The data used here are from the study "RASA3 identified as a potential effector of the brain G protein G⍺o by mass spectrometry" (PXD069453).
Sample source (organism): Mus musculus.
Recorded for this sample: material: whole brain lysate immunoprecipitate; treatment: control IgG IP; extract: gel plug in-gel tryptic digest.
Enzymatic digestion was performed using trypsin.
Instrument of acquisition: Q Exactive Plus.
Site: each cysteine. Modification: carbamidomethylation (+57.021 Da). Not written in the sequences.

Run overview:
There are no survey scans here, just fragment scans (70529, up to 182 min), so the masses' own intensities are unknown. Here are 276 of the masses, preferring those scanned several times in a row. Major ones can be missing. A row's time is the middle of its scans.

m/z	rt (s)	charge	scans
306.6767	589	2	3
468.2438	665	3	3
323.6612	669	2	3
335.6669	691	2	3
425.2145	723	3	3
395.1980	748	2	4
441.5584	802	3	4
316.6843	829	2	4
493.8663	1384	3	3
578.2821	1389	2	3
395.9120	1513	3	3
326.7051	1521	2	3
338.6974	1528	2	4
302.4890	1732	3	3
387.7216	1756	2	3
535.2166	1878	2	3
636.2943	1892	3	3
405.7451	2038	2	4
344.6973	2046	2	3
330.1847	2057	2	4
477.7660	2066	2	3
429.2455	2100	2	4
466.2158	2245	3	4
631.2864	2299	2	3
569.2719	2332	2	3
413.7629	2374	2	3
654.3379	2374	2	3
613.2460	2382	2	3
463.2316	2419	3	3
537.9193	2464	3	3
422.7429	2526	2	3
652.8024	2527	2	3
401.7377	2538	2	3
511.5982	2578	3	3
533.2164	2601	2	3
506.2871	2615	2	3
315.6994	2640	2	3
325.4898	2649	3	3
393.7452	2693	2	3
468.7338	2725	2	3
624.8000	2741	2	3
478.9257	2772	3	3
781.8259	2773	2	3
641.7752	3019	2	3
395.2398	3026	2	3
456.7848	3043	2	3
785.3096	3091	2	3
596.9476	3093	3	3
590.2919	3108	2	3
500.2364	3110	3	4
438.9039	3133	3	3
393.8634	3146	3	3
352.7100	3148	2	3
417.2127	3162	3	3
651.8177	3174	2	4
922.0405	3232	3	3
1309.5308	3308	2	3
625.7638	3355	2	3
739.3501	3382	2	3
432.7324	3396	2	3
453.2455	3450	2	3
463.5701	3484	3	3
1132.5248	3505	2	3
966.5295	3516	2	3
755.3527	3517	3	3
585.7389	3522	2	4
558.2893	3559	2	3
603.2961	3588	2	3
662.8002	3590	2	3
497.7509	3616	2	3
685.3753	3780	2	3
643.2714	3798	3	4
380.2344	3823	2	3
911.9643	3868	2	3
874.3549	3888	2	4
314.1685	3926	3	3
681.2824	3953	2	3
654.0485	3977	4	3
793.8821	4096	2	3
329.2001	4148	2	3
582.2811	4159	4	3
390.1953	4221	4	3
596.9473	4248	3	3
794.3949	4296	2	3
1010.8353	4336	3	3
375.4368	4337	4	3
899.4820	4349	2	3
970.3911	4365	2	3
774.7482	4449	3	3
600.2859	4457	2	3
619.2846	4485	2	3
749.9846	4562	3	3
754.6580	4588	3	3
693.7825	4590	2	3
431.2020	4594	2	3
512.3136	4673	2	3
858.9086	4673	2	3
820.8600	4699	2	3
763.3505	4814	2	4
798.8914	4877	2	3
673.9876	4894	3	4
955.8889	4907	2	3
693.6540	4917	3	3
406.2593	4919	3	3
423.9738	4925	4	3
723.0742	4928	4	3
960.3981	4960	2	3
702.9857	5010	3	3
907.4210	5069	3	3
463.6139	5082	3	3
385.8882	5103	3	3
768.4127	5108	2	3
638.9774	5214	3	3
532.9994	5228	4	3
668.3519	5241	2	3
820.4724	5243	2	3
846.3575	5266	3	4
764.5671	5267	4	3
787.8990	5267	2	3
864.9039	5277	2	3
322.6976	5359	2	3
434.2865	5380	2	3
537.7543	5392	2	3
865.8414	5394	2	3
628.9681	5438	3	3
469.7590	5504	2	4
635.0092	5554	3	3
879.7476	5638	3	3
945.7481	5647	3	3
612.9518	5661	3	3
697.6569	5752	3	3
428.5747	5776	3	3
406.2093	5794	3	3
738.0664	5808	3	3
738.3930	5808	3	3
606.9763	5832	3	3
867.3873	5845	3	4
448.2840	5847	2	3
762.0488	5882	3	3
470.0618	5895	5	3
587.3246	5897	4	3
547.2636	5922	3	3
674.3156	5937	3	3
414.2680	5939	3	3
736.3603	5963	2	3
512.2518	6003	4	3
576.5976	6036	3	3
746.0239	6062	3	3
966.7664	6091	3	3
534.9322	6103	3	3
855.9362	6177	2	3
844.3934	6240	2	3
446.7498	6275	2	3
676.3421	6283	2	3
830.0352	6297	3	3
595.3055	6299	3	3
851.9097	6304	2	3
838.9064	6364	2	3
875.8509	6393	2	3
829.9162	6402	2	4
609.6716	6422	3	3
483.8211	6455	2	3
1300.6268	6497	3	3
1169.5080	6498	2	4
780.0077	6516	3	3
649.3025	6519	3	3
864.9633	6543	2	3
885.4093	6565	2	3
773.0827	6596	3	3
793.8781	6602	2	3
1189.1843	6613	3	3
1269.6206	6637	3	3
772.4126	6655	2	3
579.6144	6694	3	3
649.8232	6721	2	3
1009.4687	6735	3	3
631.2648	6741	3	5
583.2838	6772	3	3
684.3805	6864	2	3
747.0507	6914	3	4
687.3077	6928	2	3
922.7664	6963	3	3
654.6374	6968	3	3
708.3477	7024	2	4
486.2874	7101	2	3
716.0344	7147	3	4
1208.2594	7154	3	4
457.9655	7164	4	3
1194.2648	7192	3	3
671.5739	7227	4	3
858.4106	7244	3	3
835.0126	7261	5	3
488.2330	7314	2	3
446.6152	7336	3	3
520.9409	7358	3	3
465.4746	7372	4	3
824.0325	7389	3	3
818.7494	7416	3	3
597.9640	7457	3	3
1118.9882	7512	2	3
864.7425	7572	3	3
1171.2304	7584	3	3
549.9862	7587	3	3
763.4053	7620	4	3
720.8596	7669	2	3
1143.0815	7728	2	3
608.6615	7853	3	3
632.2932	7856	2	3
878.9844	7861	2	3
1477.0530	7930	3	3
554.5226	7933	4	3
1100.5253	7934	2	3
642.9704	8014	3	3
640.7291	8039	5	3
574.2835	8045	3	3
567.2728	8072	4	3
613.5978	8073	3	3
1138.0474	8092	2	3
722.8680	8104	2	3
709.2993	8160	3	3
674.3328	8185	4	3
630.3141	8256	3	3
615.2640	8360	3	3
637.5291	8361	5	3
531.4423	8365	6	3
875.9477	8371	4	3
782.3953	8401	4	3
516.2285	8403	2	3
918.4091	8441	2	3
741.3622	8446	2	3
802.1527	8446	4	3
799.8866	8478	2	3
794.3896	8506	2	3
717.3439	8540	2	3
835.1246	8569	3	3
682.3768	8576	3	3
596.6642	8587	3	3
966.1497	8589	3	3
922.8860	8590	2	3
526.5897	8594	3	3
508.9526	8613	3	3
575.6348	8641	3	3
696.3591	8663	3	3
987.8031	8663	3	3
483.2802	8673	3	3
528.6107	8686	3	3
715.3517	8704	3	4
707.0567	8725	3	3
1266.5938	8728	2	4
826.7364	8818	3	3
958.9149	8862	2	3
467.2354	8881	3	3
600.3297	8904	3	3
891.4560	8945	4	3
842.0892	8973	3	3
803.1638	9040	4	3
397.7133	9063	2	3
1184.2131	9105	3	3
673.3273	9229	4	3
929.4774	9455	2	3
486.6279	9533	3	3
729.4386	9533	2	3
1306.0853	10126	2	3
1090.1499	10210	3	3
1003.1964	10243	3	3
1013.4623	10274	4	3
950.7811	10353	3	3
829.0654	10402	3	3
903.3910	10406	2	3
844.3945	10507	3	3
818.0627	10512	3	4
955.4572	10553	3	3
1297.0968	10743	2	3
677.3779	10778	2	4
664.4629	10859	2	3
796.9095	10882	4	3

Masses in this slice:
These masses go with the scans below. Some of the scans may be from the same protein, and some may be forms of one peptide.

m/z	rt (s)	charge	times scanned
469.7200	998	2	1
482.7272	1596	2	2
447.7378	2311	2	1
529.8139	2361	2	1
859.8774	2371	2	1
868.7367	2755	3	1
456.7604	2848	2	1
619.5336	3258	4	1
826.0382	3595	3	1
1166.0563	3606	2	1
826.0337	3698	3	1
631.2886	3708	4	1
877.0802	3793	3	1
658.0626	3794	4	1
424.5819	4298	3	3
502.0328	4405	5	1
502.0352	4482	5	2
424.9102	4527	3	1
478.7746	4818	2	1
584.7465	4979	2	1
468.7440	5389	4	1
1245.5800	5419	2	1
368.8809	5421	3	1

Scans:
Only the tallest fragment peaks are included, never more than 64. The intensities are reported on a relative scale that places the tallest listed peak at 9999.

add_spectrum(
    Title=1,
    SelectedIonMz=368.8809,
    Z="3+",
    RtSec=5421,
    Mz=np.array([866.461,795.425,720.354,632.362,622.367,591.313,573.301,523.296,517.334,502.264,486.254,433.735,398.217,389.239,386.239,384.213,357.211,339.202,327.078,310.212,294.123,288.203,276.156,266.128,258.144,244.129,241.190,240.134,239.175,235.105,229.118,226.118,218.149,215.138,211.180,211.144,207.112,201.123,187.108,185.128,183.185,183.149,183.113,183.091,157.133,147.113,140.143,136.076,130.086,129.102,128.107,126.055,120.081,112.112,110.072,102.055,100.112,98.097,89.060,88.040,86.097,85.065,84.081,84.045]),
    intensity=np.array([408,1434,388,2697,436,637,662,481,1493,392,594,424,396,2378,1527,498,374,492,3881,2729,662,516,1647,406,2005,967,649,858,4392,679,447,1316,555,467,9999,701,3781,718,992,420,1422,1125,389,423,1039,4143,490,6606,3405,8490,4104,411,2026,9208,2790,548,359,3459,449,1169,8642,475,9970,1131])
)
Assigned peaks:
147.113: y1
276.156: y2
389.239: y3
517.334: y4
632.362: y5
795.425: y6
398.217: y6²⁺
866.461: y7
433.735: y7²⁺
239.175: b2
310.212: b3
129.102: y1-H2O
130.086: y1-NH3
258.144: y2-H2O
98.097: a1
211.180: a2
157.133: int. LA-CO
185.128: int. LA
244.129: int. DK
357.211: int. DKL
486.254: int. DKLE
84.045: imm(E-H2O)
84.081: imm(K-NH3)
86.097: imm(L/I)
88.040: imm(D)
102.055: imm(E)
136.076: imm(Y)
Candidates: {"(+26)-VLAYDKLEK": "good, 85%"}
Source protein: Myosin-10 (Myh10, Q61879)

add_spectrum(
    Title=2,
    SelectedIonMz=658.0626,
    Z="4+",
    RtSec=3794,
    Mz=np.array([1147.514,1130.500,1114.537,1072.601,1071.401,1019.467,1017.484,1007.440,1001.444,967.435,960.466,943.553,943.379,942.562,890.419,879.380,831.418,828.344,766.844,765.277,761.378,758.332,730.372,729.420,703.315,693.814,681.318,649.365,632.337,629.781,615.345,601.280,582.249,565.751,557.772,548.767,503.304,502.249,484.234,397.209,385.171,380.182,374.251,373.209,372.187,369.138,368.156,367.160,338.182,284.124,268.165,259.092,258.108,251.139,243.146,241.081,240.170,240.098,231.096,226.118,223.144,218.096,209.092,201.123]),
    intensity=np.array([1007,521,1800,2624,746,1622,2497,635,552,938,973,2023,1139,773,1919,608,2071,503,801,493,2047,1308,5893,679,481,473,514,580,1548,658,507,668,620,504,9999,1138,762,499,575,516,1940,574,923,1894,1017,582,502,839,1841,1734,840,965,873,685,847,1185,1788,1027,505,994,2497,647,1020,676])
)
Assigned peaks:
374.251: y3
632.337: y5
761.378: y6
890.419: y7
1019.467: y8
1147.514: y9
766.844: y12²⁺
268.165: b2
397.209: b3
243.146: y4-H2O²⁺
372.187: y6-H2O²⁺
1001.444: y8-H2O
1130.500: y9-NH3
565.751: y9-NH3²⁺
629.781: y10-NH3²⁺
693.814: y11-H2O²⁺
758.332: y12-NH3²⁺
251.139: b2-NH3
380.182: b3-NH3
967.435: b8-NH3
240.170: a2
Candidates: {"(+26)-QLEEEKNSLQEQQEEEEEARK": "speculative, 35%"}
Source protein: Myosin-10 (Myh10, Q61879), if the peptide is right

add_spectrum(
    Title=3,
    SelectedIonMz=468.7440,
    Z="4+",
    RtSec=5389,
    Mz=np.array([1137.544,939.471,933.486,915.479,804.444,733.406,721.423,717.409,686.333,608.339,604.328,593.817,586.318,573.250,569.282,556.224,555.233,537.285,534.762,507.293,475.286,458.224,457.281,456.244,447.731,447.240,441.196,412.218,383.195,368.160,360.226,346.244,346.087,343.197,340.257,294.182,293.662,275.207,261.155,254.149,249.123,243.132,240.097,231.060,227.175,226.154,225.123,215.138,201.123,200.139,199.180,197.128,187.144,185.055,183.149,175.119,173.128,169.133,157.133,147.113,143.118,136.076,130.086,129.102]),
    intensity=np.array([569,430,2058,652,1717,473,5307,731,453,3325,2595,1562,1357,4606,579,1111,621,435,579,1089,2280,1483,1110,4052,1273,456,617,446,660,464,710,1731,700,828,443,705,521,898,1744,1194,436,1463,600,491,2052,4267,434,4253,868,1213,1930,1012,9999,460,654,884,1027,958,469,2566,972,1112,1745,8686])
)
Assigned peaks:
147.113: y1
275.207: y2
346.244: y3
475.286: y4
604.328: y5
717.409: y6
804.444: y7
933.486: y8
593.817: y11²⁺
383.195: y14⁴⁺
343.197: b3
458.224: b4
573.250: b5
686.333: b6
939.471: b9
534.762: b10²⁺
129.102: y1-H2O
130.086: y1-NH3
457.281: y4-H2O
586.318: y5-H2O
293.662: y5-H2O²⁺
915.479: y8-H2O
441.196: b4-NH3
556.224: b5-NH3
1137.544: b11-H2O
254.149: int. LGT(-h2o)
346.087: int. DDD
Candidates: {"KVDDDLGT(-h2o)IESLEEAKK": "good, 85%"}
Source protein: Myosin-10 (Myh10, Q61879)

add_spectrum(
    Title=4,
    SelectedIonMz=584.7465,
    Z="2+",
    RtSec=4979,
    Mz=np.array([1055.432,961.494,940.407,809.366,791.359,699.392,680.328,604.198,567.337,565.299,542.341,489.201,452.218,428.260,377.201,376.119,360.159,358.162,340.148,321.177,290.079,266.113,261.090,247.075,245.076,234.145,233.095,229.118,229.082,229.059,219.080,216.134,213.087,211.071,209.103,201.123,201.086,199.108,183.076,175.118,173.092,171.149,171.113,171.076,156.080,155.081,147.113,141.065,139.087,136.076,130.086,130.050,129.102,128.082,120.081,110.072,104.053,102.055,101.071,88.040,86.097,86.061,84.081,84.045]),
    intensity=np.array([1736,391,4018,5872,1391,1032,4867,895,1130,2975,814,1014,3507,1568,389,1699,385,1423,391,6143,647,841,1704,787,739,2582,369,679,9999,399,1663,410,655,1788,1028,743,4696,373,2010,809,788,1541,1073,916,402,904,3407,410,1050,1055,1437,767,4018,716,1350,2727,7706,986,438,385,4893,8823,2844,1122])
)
Assigned peaks:
147.113: y1
234.145: y2
321.177: y3
452.218: y4
565.299: y5
680.328: y6
809.366: y7
940.407: y8
1055.432: y9
229.082: b2
129.102: y1-H2O
130.086: y1-NH3
216.134: y2-H2O
791.359: y7-H2O
211.071: b2-H2O
86.061: a1
201.086: a2
201.123: int. DL-CO
219.080: int. MS
229.118: int. DL
233.095: int. ME-CO
245.076: int. ED
247.075: int. DM
261.090: int. ME
340.148: int. EDL-H2O
358.162: int. EDL
360.159: int. DLM
376.119: int. DME
489.201: int. MEDL
84.045: imm(E-H2O)
84.081: imm(K-NH3)
86.097: imm(L/I)
88.040: imm(D)
102.055: imm(E)
104.053: imm(M)
Candidates: {"(ac)-ADMEDLMSSK": "good, 85%"}
Source protein: Myosin-10 (Myh10, Q61879)

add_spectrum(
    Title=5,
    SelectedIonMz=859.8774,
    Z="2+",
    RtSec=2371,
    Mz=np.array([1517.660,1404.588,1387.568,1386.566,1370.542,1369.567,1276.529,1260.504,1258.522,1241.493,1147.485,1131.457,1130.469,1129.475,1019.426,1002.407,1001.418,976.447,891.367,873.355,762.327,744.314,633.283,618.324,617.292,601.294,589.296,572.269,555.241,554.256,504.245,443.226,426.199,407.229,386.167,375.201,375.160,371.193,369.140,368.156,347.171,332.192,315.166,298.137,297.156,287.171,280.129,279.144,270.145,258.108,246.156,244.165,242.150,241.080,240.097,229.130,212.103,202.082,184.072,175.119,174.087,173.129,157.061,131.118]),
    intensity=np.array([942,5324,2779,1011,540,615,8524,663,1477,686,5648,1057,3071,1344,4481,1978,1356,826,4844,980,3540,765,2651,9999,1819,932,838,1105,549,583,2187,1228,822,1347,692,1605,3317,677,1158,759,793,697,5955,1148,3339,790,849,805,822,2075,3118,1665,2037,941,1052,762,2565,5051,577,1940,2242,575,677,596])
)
Assigned peaks:
175.119: y1
246.156: y2
375.201: y3
504.245: y4
633.283: y5
762.327: y6
891.367: y7
1019.426: y8
1147.485: y9
1276.529: y10
1404.588: y11
1517.660: y12
202.082: b2
315.166: b3
443.226: b4
572.269: b5
229.130: y2-NH3
744.314: y6-H2O
873.355: y7-H2O
1001.418: y8-H2O
1002.407: y8-NH3
1129.475: y9-H2O
1130.469: y9-NH3
1258.522: y10-H2O
1386.566: y11-H2O
1387.568: y11-NH3
184.072: b2-H2O
297.156: b3-H2O
298.137: b3-NH3
426.199: b4-NH3
554.256: b5-H2O
555.241: b5-NH3
174.087: a2
287.171: a3
240.097: int. QE-H2O
242.150: int. LQ
258.108: int. QE
368.156: int. QEQ-H2O
371.193: int. LQE
386.167: int. QEQ
Candidates: {"NSLQEQQEEEEEAR": "firm, 99%"}
Source protein: Myosin-10 (Myh10, Q61879)

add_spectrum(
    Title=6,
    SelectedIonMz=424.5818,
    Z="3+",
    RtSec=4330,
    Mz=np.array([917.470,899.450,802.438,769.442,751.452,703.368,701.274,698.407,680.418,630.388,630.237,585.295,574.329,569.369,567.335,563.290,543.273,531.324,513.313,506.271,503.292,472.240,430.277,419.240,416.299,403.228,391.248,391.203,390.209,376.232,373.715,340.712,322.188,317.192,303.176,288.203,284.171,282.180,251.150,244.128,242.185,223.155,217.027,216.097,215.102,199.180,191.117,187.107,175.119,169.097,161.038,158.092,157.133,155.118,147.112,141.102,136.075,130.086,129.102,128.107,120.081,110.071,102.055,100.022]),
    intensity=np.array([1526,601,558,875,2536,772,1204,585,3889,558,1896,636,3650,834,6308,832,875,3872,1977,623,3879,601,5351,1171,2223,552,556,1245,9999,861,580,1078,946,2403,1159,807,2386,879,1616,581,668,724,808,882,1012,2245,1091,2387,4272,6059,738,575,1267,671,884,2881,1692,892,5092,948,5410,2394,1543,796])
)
Assigned peaks:
175.119: y1
303.176: y2
390.209: y3
503.292: y4
574.329: y5
703.368: y6
802.438: y7
917.470: y8
569.369: b5
698.407: b6
769.442: b7
158.092: y1-NH3
899.450: y8-H2O
199.180: a2
472.240: int. KDVE
102.055: imm(E)
Candidates: {"LLKDVEALSQR": "firm, 99%"}
Source protein: Myosin-10 (Myh10, Q61879)

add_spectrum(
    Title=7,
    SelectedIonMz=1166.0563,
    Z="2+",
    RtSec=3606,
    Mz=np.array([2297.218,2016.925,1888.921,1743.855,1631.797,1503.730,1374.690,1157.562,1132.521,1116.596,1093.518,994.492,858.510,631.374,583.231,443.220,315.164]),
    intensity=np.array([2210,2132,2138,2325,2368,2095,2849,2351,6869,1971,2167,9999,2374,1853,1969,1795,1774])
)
Compared with scan 5, this peptide measures about 612.36 Da heavier. Recurring here: scan 5's b3 and b4. Moved by the same mass: scan 5's y2 to 858.510 (y7 here), y4 to 1116.596 (y9 here), y6 to 1374.690 (y11 here), y7 to 1503.730 (y12 here), y8 to 1631.797 (y13 here).
Assigned peaks:
631.374: y5
858.510: y7
1116.596: y9
1374.690: y11
1503.730: y12
1631.797: y13
1888.921: y15
2016.925: y16
315.164: b3
443.220: b4
1157.562: parent-NH3²⁺
Candidates: {"NSLQEQQEEEEEARKNLEK": "good, 90%"}
Source protein: Myosin-10 (Myh10, Q61879)

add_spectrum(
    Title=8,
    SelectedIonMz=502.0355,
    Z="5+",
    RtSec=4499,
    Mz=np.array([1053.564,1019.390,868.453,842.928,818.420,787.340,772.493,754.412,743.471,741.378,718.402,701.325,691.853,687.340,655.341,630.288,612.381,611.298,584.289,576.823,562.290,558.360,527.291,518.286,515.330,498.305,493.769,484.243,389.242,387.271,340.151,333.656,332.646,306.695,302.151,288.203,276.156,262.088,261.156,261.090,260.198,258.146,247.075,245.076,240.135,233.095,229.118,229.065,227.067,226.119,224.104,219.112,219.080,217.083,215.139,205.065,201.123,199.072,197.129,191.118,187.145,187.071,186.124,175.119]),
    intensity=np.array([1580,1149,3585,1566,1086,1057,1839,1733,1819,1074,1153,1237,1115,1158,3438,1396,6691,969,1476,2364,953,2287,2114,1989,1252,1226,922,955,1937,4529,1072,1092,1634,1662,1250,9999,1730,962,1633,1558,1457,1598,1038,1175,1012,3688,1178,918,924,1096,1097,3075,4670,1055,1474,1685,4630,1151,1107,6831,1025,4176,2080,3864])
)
Assigned peaks:
276.156: y2
389.242: y3
518.286: y4
655.341: y5
754.412: y6
868.453: y7
1053.564: y9
527.291: y9²⁺
576.823: y10²⁺
691.853: y12²⁺
842.928: y15²⁺
562.290: y15³⁺
611.298: y16³⁺
687.340: y18³⁺
187.071: b2
787.340: b21³⁺
258.146: y2-H2O
Candidates: {"ADMEDLM(ox)SSKDDVGKNVHELEK": "fair, 80%", "ADM(ox)EDLMSSKDDVGKNVHELEK": "speculative, 15%"}
Source protein: Myosin-10 (Myh10, Q61879)

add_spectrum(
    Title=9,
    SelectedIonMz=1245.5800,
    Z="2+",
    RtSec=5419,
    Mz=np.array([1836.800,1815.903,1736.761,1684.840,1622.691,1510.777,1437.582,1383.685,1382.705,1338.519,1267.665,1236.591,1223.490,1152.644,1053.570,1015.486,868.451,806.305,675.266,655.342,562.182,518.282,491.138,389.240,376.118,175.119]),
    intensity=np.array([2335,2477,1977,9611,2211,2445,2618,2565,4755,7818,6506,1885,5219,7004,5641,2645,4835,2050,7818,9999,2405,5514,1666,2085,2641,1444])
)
Assigned peaks:
389.240: y3
518.282: y4
655.342: y5
868.451: y7
1053.570: y9
1152.644: y10
1267.665: y11
1382.705: y12
1510.777: y13
1684.840: y15
1815.903: y16
562.182: b5
675.266: b6
806.305: b7
1223.490: b11
1338.519: b12
1437.582: b13
1622.691: b15
1736.761: b16
1236.591: parent-H2O²⁺
376.118: int. DME
Candidates: {"ADMEDLMSSKDDVGKNVHELEK": "firm, 99%"}
Source protein: Myosin-10 (Myh10, Q61879)

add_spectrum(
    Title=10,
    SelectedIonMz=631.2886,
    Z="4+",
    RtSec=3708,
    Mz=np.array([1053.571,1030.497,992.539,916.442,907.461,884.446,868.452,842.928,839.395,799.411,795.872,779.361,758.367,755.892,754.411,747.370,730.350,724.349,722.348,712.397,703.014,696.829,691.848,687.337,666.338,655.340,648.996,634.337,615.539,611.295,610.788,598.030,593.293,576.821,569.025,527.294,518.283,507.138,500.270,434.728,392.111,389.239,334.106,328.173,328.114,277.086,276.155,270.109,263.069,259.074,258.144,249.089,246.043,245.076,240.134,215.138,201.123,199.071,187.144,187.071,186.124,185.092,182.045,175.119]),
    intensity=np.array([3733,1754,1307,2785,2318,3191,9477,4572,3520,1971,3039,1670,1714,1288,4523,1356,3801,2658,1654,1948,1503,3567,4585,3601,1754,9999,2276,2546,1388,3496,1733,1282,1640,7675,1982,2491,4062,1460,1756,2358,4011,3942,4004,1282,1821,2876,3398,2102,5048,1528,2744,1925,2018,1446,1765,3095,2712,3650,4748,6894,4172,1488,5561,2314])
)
Against scan 9, this peptide measures about 31.98 Da heavier. Shared peaks include scan 9's y3, y4, y5, y7 and y9.
Assigned peaks:
276.155: y2
389.239: y3
518.283: y4
655.340: y5
328.173: y5²⁺
754.411: y6
868.452: y7
434.728: y7²⁺
1053.571: y9
576.821: y10²⁺
634.337: y11²⁺
691.848: y12²⁺
755.892: y13²⁺
799.411: y14²⁺
842.928: y15²⁺
916.442: y16²⁺
611.295: y16³⁺
648.996: y17³⁺
1030.497: y18²⁺
687.337: y18³⁺
730.350: y19³⁺
779.361: y20³⁺
187.071: b2
334.106: b3
258.144: y2-H2O
500.270: y4-H2O
884.446: y16-CH4SO²⁺
270.109: b3-CH4SO
186.124: int. GK
245.076: int. ED
249.089: int. M(ox)E-CO
259.074: int. M(ox)E-H2O
263.069: int. DM(ox)
277.086: int. M(ox)E
392.111: int. DM(ox)E
507.138: int. DM(ox)ED
Candidates: {"ADM(ox)EDLM(ox)SSKDDVGKNVHELEK": "firm, 99%"}
Source protein: Myosin-10 (Myh10, Q61879)

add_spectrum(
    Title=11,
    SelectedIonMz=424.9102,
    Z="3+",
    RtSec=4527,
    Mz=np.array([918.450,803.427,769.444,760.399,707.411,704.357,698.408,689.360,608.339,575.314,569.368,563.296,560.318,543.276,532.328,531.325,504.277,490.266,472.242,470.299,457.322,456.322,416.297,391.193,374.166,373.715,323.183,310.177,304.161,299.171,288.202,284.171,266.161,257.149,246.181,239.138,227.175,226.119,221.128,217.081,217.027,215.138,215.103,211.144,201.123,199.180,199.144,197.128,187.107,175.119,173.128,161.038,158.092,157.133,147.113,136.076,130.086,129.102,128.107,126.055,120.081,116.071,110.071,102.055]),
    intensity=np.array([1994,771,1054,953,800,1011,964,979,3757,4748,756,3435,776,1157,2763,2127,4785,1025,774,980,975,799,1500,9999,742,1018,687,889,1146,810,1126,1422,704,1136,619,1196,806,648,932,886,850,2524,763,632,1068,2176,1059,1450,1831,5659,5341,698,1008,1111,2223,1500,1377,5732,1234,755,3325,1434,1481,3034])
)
Relative to scan 6, the neutral mass is about 0.99 Da heavier. Recurring here: that scan's b5, b6, b7 and y1. Moved by the same mass: that scan's y2 to 304.161, y3 to 391.193, y4 to 504.277, y5 to 575.314, y6 to 704.357.
Assigned peaks:
175.119: y1
304.161: y2
391.193: y3
504.277: y4
575.314: y5
704.357: y6
803.427: y7
918.450: y8
227.175: b2
470.299: b4
569.368: b5
698.408: b6
769.444: b7
158.092: y1-NH3
374.166: y3-NH3
199.180: a2
472.242: int. KDVE
102.055: imm(E)
Candidates: {"LLKDVEALSQ(deam)R": "firm, 99%"}
Source protein: Myosin-10 (Myh10, Q61879)

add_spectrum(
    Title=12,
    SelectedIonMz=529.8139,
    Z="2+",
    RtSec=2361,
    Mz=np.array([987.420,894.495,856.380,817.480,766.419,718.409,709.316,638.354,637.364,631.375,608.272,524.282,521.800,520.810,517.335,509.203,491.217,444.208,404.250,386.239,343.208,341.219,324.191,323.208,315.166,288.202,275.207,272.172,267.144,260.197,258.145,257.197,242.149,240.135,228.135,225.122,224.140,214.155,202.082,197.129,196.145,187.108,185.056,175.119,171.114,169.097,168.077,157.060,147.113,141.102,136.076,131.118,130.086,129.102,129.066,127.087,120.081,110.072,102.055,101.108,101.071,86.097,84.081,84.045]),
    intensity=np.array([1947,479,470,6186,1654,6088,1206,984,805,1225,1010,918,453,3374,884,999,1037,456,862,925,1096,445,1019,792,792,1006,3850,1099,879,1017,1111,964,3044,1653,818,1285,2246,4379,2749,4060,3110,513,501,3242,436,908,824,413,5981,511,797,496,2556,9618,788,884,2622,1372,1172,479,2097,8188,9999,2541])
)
Assigned peaks:
147.113: y1
275.207: y2
404.250: y3
517.335: y4
631.375: y5
718.409: y6
817.480: y7
242.149: b2
341.219: b3
129.102: y1-H2O
130.086: y1-NH3
257.197: y2-H2O
386.239: y3-H2O
224.140: b2-H2O
225.122: b2-NH3
323.208: b3-H2O
324.191: b3-NH3
524.282: b5-H2O
637.364: b6-H2O
638.354: b6-NH3
101.071: a1
214.155: a2
520.810: parent-H2O²⁺
169.097: int. VS-H2O
187.108: int. VS
202.082: int. SN
228.135: int. NL
240.135: int. EK-H2O
258.145: int. EK
315.166: int. SNL
444.208: int. SNLE
84.045: imm(E-H2O)
84.081: imm(K-NH3)
86.097: imm(L/I)
101.108: imm(K)
102.055: imm(E)
Candidates: {"QIVSNLEKK": "tentative, 50%", "QLVSNLEKK": "tentative, 50%"}
Source protein: Myosin-10 (Myh10, Q61879) (or a close relative)

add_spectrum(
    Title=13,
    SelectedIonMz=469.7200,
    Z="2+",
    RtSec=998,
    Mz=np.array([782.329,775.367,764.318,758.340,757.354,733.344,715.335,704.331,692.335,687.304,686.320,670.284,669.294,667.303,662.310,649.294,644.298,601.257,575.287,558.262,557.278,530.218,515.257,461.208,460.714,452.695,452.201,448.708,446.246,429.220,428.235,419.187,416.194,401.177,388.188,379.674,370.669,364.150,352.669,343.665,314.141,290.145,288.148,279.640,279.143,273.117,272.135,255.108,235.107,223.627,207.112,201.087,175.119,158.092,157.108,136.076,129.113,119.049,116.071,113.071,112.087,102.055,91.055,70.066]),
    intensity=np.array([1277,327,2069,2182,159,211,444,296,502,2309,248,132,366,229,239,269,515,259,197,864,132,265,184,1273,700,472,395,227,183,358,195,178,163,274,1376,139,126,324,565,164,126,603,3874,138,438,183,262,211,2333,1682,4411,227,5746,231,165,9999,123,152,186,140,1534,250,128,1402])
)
Assigned peaks:
175.119: y1
290.145: y2
446.246: y3
575.287: y4
288.148: y4²⁺
704.331: y5
352.669: y5²⁺
775.367: y6
388.188: y6²⁺
235.107: b2
364.150: b3
649.294: b5
764.318: b6
157.108: y1-H2O
158.092: y1-NH3
272.135: y2-H2O
273.117: y2-NH3
428.235: y3-H2O
429.220: y3-NH3
557.278: y4-H2O
558.262: y4-NH3
279.143: y4-H2O²⁺
686.320: y5-H2O
687.304: y5-NH3
343.665: y5-H2O²⁺
757.354: y6-H2O
758.340: y6-NH3
379.674: y6-NH3²⁺
207.112: a2
460.714: parent-H2O²⁺
461.208: parent-NH3²⁺
201.087: int. AE
401.177: int. ERD
530.218: int. EERD
102.055: imm(E)
112.087: imm(R-NH3)
129.113: imm(R)
136.076: imm(Y)
Candidates: {"YAEERDR": "firm, 99%"}
Source protein: Myosin-10 (Myh10, Q61879) (or a close relative)

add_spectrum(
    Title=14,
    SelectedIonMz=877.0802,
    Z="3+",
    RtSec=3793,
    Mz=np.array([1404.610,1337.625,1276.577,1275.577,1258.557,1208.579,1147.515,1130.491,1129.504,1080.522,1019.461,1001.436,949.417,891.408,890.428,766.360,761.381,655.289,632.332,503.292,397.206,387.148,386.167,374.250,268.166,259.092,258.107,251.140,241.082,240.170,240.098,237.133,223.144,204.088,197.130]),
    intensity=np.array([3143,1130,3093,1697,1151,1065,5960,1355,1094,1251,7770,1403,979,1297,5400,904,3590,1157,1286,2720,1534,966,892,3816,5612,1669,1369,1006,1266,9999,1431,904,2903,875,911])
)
Assigned peaks:
374.250: y3
503.292: y4
632.332: y5
761.381: y6
890.428: y7
1019.461: y8
1147.515: y9
1275.577: y10
1404.610: y11
268.166: b2
397.206: b3
655.289: b5
1001.436: y8-H2O
1129.504: y9-H2O
1130.491: y9-NH3
1258.557: y10-NH3
251.140: b2-NH3
766.360: b6-NH3
1080.522: b9-NH3
1208.579: b10-NH3
1337.625: b11-NH3
240.170: a2
240.098: int. QE-H2O
241.082: int. EE-H2O
258.107: int. QE
259.092: int. EE
386.167: int. QEQ
387.148: int. QEE
Candidates: {"(+26)-QLEEEKNSLQEQQEEEEEARK": "good, 85%"}
Source protein: Myosin-10 (Myh10, Q61879)

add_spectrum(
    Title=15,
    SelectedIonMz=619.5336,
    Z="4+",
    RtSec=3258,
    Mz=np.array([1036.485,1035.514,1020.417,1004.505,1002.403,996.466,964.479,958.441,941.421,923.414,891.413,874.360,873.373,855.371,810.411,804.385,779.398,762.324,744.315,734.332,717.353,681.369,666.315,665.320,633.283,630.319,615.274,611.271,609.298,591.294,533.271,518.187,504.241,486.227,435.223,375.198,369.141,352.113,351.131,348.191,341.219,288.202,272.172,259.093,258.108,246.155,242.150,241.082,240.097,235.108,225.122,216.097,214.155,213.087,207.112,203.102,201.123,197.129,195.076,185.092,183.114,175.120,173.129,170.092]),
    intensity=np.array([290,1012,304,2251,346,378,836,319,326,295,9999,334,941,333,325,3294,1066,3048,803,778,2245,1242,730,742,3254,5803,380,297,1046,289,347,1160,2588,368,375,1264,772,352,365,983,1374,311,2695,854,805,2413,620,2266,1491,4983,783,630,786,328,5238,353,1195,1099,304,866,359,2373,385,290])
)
Compared with scan 5, the neutral mass is about 756.37 Da heavier. Recurring here: scan 5's y1, y2, y3, y4, y5 and y6. Shifted by that mass: scan 5's b2 to 958.441 (b8 here).
Assigned peaks:
175.120: y1
246.155: y2
375.198: y3
504.241: y4
633.283: y5
762.324: y6
242.150: b2
958.441: b8
486.227: y4-H2O
744.315: y6-H2O
1002.403: y8-NH3
225.122: b2-NH3
611.271: b5-H2O
941.421: b8-NH3
591.294: b10-H2O²⁺
214.155: a2
615.274: parent-NH3⁴⁺
Candidates: {"QLEEEKNSLQEQQEEEEEAR": "good, 90%"}
Source protein: Myosin-10 (Myh10, Q61879)

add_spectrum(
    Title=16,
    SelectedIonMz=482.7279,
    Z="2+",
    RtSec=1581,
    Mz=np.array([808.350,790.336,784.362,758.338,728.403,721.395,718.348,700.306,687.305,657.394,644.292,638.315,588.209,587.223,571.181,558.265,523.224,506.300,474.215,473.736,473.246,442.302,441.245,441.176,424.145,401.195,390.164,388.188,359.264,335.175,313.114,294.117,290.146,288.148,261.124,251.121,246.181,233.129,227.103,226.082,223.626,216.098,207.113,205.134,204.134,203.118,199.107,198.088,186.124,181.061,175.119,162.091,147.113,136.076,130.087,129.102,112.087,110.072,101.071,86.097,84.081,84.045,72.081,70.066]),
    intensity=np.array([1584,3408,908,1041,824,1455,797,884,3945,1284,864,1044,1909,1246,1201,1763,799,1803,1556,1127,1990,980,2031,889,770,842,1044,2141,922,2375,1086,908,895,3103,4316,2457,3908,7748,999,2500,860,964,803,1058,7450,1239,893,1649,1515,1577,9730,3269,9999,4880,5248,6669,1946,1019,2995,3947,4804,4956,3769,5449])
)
Compared with scan 13, this peptide measures about 26.02 Da heavier. Recurring here: that scan's y1, y2, y4²⁺ and y6²⁺. Moved by the same mass: scan 13's b2 to 261.124, b3 to 390.164, b6 to 790.336.
Assigned peaks:
175.119: y1
290.146: y2
288.148: y4²⁺
388.188: y6²⁺
261.124: b2
390.164: b3
790.336: b6
558.265: y4-NH3
687.305: y5-NH3
758.338: y6-NH3
162.091: a1
233.129: a2
474.215: parent-NH3²⁺
84.045: imm(E-H2O)
112.087: imm(R-NH3)
136.076: imm(Y)
Candidates: {"(+26)-YAEERDR": "good, 85%"}
Source protein: Myosin-10 (Myh10, Q61879) (or a close relative)

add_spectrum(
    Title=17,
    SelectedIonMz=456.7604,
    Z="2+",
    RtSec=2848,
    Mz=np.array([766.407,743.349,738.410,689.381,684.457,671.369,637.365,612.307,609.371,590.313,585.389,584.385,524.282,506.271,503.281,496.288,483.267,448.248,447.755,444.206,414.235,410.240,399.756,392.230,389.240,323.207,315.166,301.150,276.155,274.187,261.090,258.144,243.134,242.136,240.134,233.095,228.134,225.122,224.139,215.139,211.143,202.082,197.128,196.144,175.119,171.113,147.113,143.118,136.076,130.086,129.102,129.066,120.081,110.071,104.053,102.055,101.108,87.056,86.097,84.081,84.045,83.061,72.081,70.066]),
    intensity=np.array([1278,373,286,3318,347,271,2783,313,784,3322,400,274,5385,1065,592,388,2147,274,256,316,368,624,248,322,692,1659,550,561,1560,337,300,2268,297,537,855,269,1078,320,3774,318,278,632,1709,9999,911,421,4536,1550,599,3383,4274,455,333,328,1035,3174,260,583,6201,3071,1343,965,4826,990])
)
Assigned peaks: no ion series assigned
Candidates: none found

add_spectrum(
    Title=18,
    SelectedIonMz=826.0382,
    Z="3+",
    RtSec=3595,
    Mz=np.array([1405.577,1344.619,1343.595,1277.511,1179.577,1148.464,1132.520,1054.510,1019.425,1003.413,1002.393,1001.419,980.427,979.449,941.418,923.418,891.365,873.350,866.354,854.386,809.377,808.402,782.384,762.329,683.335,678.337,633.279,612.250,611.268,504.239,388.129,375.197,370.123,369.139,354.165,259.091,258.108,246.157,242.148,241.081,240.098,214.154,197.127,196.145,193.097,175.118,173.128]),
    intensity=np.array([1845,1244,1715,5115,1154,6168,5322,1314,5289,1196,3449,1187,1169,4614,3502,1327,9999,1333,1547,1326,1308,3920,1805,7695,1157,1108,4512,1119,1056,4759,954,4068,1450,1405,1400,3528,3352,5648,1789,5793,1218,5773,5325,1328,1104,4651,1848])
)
Against scan 15, the neutral mass is about 0.99 Da heavier. The peaks in common include scan 15's b2, y1, y2, y3, y4, y5 and y6.
Assigned peaks:
175.118: y1
246.157: y2
375.197: y3
504.239: y4
633.279: y5
762.329: y6
891.365: y7
1019.425: y8
1148.464: y9
1277.511: y10
1405.577: y11
242.148: b2
873.350: y7-H2O
1001.419: y8-H2O
1002.393: y8-NH3
980.427: y16-NH3²⁺
354.165: b3-NH3
611.268: b5-H2O
612.250: b5-NH3
854.386: b7-NH3
941.418: b8-NH3
1054.510: b9-NH3
214.154: a2
240.098: int. QE-H2O
241.081: int. EE-H2O
258.108: int. QE
259.091: int. EE
Candidates: {"QLEEEKNSLQEQ(deam)QEEEEEAR": "firm, 98%"}
Source protein: Myosin-10 (Myh10, Q61879)

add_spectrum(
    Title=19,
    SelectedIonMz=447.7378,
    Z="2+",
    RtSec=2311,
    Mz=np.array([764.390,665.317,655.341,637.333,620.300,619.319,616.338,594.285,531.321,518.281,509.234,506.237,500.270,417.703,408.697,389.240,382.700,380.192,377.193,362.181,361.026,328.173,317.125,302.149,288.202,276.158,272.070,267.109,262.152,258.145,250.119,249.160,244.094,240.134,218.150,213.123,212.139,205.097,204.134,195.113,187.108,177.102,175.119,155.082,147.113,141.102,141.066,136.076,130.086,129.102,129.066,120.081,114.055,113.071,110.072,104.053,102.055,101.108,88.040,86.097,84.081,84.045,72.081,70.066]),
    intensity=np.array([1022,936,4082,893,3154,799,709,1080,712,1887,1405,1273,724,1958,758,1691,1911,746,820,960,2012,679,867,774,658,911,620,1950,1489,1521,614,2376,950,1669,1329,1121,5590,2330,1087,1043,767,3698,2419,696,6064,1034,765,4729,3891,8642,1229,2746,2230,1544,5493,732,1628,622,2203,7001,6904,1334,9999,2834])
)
Compared with scan 9, this peptide measures about 1595.68 Da lighter. The peaks in common include that scan's y3, y4 and y5.
Assigned peaks:
147.113: y1
276.158: y2
389.240: y3
518.281: y4
655.341: y5
328.173: y5²⁺
141.066: b1
240.134: b2
377.193: b3
506.237: b4
619.319: b5
129.102: y1-H2O
130.086: y1-NH3
258.145: y2-H2O
500.270: y4-H2O
637.333: y5-H2O
113.071: a1
212.139: a2
267.109: int. HE
362.181: int. HEL-H2O
380.192: int. HEL
509.234: int. HELE
72.081: imm(V)
84.045: imm(E-H2O)
84.081: imm(K-NH3)
86.097: imm(L/I)
101.108: imm(K)
102.055: imm(E)
110.072: imm(H)
Candidates: {"(+26)-NVHELEK": "good, 90%"}
Source protein: Myosin-10 (Myh10, Q61879) (or a close relative)

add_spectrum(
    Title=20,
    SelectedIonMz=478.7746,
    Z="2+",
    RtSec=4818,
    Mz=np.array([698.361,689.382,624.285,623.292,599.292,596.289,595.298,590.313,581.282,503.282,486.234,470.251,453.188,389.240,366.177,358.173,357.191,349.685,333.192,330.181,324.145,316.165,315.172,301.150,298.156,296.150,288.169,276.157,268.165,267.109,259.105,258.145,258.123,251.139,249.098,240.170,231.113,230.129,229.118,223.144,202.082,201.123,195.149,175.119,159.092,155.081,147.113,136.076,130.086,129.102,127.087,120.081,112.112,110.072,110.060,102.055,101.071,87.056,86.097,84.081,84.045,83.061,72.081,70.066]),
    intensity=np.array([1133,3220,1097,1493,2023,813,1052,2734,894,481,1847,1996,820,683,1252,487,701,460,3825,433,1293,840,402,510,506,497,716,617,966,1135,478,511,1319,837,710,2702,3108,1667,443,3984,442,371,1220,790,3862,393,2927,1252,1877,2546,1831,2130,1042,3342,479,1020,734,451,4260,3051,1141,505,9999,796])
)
Assigned peaks:
147.113: y1
276.157: y2
389.240: y3
503.282: y4
590.313: y5
689.382: y6
155.081: b1
268.165: b2
129.102: y1-H2O
130.086: y1-NH3
258.145: y2-H2O
251.139: b2-NH3
127.087: a1
240.170: a2
301.150: int. VSN
72.081: imm(V)
84.045: imm(E-H2O)
84.081: imm(K-NH3)
86.097: imm(L/I)
87.056: imm(N)
101.071: imm(Q)
102.055: imm(E)
Candidates: {"(+26)-QIVSNLEK": "tentative, 40%", "(+26)-QLVSNLEK": "tentative, 40%"}
Source protein: Myosin-10 (Myh10, Q61879) (or a close relative)

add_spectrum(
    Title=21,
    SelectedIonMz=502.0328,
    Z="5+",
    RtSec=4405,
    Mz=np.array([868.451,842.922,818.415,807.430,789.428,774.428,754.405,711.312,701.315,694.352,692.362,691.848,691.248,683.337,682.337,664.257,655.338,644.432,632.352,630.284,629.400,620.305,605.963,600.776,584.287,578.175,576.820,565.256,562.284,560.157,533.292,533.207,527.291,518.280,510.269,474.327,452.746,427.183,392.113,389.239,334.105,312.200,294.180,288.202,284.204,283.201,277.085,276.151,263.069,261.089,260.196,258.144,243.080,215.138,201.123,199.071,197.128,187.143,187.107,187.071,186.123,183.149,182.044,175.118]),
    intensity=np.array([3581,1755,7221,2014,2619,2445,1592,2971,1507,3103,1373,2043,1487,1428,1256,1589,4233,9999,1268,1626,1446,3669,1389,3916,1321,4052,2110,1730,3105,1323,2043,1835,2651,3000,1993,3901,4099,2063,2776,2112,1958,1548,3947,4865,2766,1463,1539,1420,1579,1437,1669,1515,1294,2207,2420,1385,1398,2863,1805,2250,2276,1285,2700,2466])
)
Compared with scan 10, this peptide measures about 16.00 Da lighter. The peaks in common include scan 10's y3, y4, y5, y6, y7, y10²⁺, y12²⁺ and y15²⁺. Moved by the same mass, divided by the ion's charge: scan 10's y16³⁺ to 605.963.
Assigned peaks:
276.151: y2
389.239: y3
518.280: y4
655.338: y5
754.405: y6
868.451: y7
527.291: y9²⁺
576.820: y10²⁺
691.848: y12²⁺
842.922: y15²⁺
562.284: y15³⁺
605.963: y16³⁺
187.071: b2
334.105: b3
578.175: b5
691.248: b6
258.144: y2-H2O
683.337: y12-NH3²⁺
560.157: b5-H2O
392.113: int. DM(ox)E
Candidates: {"ADM(ox)EDLMSSKDDVGKNVHELEK": "firm, 99%"}
Source protein: Myosin-10 (Myh10, Q61879)

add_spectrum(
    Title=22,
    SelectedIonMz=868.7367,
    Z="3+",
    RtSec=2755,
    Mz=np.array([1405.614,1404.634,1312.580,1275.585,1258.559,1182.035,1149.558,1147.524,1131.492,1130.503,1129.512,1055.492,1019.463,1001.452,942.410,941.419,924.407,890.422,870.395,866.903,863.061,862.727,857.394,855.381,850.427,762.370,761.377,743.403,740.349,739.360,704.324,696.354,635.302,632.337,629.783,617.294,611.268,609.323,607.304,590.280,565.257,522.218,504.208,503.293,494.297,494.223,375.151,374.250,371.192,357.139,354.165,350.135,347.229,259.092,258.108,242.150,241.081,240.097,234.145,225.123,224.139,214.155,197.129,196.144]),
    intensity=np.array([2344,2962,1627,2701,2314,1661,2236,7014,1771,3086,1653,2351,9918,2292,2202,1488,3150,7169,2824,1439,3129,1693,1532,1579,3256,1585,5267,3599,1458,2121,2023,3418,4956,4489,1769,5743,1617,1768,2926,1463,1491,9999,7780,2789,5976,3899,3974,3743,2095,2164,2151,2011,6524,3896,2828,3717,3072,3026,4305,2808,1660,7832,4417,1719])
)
Relative to scan 18, this peptide measures about 128.10 Da heavier. Recurring here: that scan's b2. Moved by the same mass: that scan's y2 to 374.250 (y3 here), y3 to 503.293 (y4 here), y4 to 632.337 (y5 here), y5 to 761.377 (y6 here), y6 to 890.422 (y7 here).
Assigned peaks:
374.250: y3
503.293: y4
632.337: y5
761.377: y6
890.422: y7
1019.463: y8
1147.524: y9
1275.585: y10
1404.634: y11
866.903: y14²⁺
1182.035: y19²⁺
242.150: b2
371.192: b3
1001.452: y8-H2O
1129.512: y9-H2O
1130.503: y9-NH3
565.257: y9-H2O²⁺
1258.559: y10-NH3
629.783: y10-NH3²⁺
224.139: b2-H2O
225.123: b2-NH3
354.165: b3-NH3
611.268: b5-H2O
739.360: b6-H2O
740.349: b6-NH3
855.381: b7-NH3
941.419: b8-H2O
942.410: b8-NH3
1055.492: b9-NH3
1312.580: b11-NH3
214.155: a2
862.727: parent-H2O³⁺
863.061: parent-NH3³⁺
240.097: int. QE-H2O
241.081: int. EE-H2O
258.108: int. QE
259.092: int. EE
Candidates: {"QLEEEKN(deam)SLQEQQEEEEEARK": "firm, 98%"}
Source protein: Myosin-10 (Myh10, Q61879)

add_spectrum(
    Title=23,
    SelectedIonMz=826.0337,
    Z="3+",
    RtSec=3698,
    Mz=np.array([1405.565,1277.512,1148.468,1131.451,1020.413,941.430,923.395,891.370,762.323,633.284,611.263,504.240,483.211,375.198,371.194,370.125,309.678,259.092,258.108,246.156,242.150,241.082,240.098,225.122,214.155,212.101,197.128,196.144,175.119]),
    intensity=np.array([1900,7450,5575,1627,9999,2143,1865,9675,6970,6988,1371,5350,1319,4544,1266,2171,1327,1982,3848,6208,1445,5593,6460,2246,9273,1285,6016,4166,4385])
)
The same precursor as scan 18, but 2 min later. A modification may sit on another residue here, which would move the fragments between the two sites. Recurring here: that scan's y3, y4, y5, y6, y7, y9, y10 and y11.
Assigned peaks:
175.119: y1
246.156: y2
375.198: y3
504.240: y4
633.284: y5
762.323: y6
891.370: y7
1020.413: y8
1148.468: y9
1277.512: y10
1405.565: y11
242.150: b2
371.194: b3
1131.451: y9-NH3
225.122: b2-NH3
483.211: b4-NH3
611.263: b5-H2O
941.430: b8-NH3
214.155: a2
240.098: int. QE-H2O
241.082: int. EE-H2O
258.108: int. QE
259.092: int. EE
Candidates: {"QLEEEKNSLQEQQ(deam)EEEEEAR": "good, 95%"}
Source protein: Myosin-10 (Myh10, Q61879)

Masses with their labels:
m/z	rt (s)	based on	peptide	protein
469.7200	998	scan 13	YAEERDR	Myh10 (or a close relative)
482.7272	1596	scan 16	(+26)-YAEERDR	Myh10 (or a close relative)
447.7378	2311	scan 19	(+26)-NVHELEK	Myh10 (or a close relative)
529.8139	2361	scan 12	QIVSNLEKK (I or L uncertain)	Myh10 (or a close relative)
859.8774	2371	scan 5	NSLQEQQEEEEEAR	Myh10
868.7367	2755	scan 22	QLEEEKN(deam)SLQEQQEEEEEARK	Myh10
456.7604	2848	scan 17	no label	-
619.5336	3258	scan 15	QLEEEKNSLQEQQEEEEEAR	Myh10
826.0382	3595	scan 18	QLEEEKNSLQEQ(deam)QEEEEEAR	Myh10
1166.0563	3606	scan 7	NSLQEQQEEEEEARKNLEK	Myh10
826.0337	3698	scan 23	QLEEEKNSLQEQQ(deam)EEEEEAR	Myh10
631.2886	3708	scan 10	ADM(ox)EDLM(ox)SSKDDVGKNVHELEK	Myh10
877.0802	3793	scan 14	(+26)-QLEEEKNSLQEQQEEEEEARK	Myh10
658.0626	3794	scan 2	(+26)-QLEEEKNSLQEQQEEEEEARK (only a guess)	Myh10, if the peptide is right
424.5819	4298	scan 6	LLKDVEALSQR	Myh10
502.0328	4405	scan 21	ADM(ox)EDLMSSKDDVGKNVHELEK	Myh10
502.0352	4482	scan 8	ADMEDLM(ox)SSKDDVGKNVHELEK (site uncertain)	Myh10
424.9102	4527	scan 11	LLKDVEALSQ(deam)R	Myh10
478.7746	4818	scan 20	(+26)-QIVSNLEK (I or L uncertain)	Myh10 (or a close relative)
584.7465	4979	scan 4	(ac)-ADMEDLMSSK	Myh10
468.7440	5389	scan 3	KVDDDLGT(-h2o)IESLEEAKK	Myh10
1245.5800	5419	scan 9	ADMEDLMSSKDDVGKNVHELEK	Myh10
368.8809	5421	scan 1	(+26)-VLAYDKLEK	Myh10

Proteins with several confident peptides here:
- Scans 1, 3, 4, 5, 6, 7, 8, 9, 10, 11, 12, 13, 14, 15, 16, 18, 19, 20, 21, 22 and 23: 13 peptides of Myosin-10 (Myh10, Q61879). These scans cover residues 1340-1364, 1379-1395, 1397-1407, 1412-1420, 1441-1449, 1467-1473 and 1511-1532 of its 1976 residues. 4 of the peptides could also come from a close relative. Scan 2 may belong here too.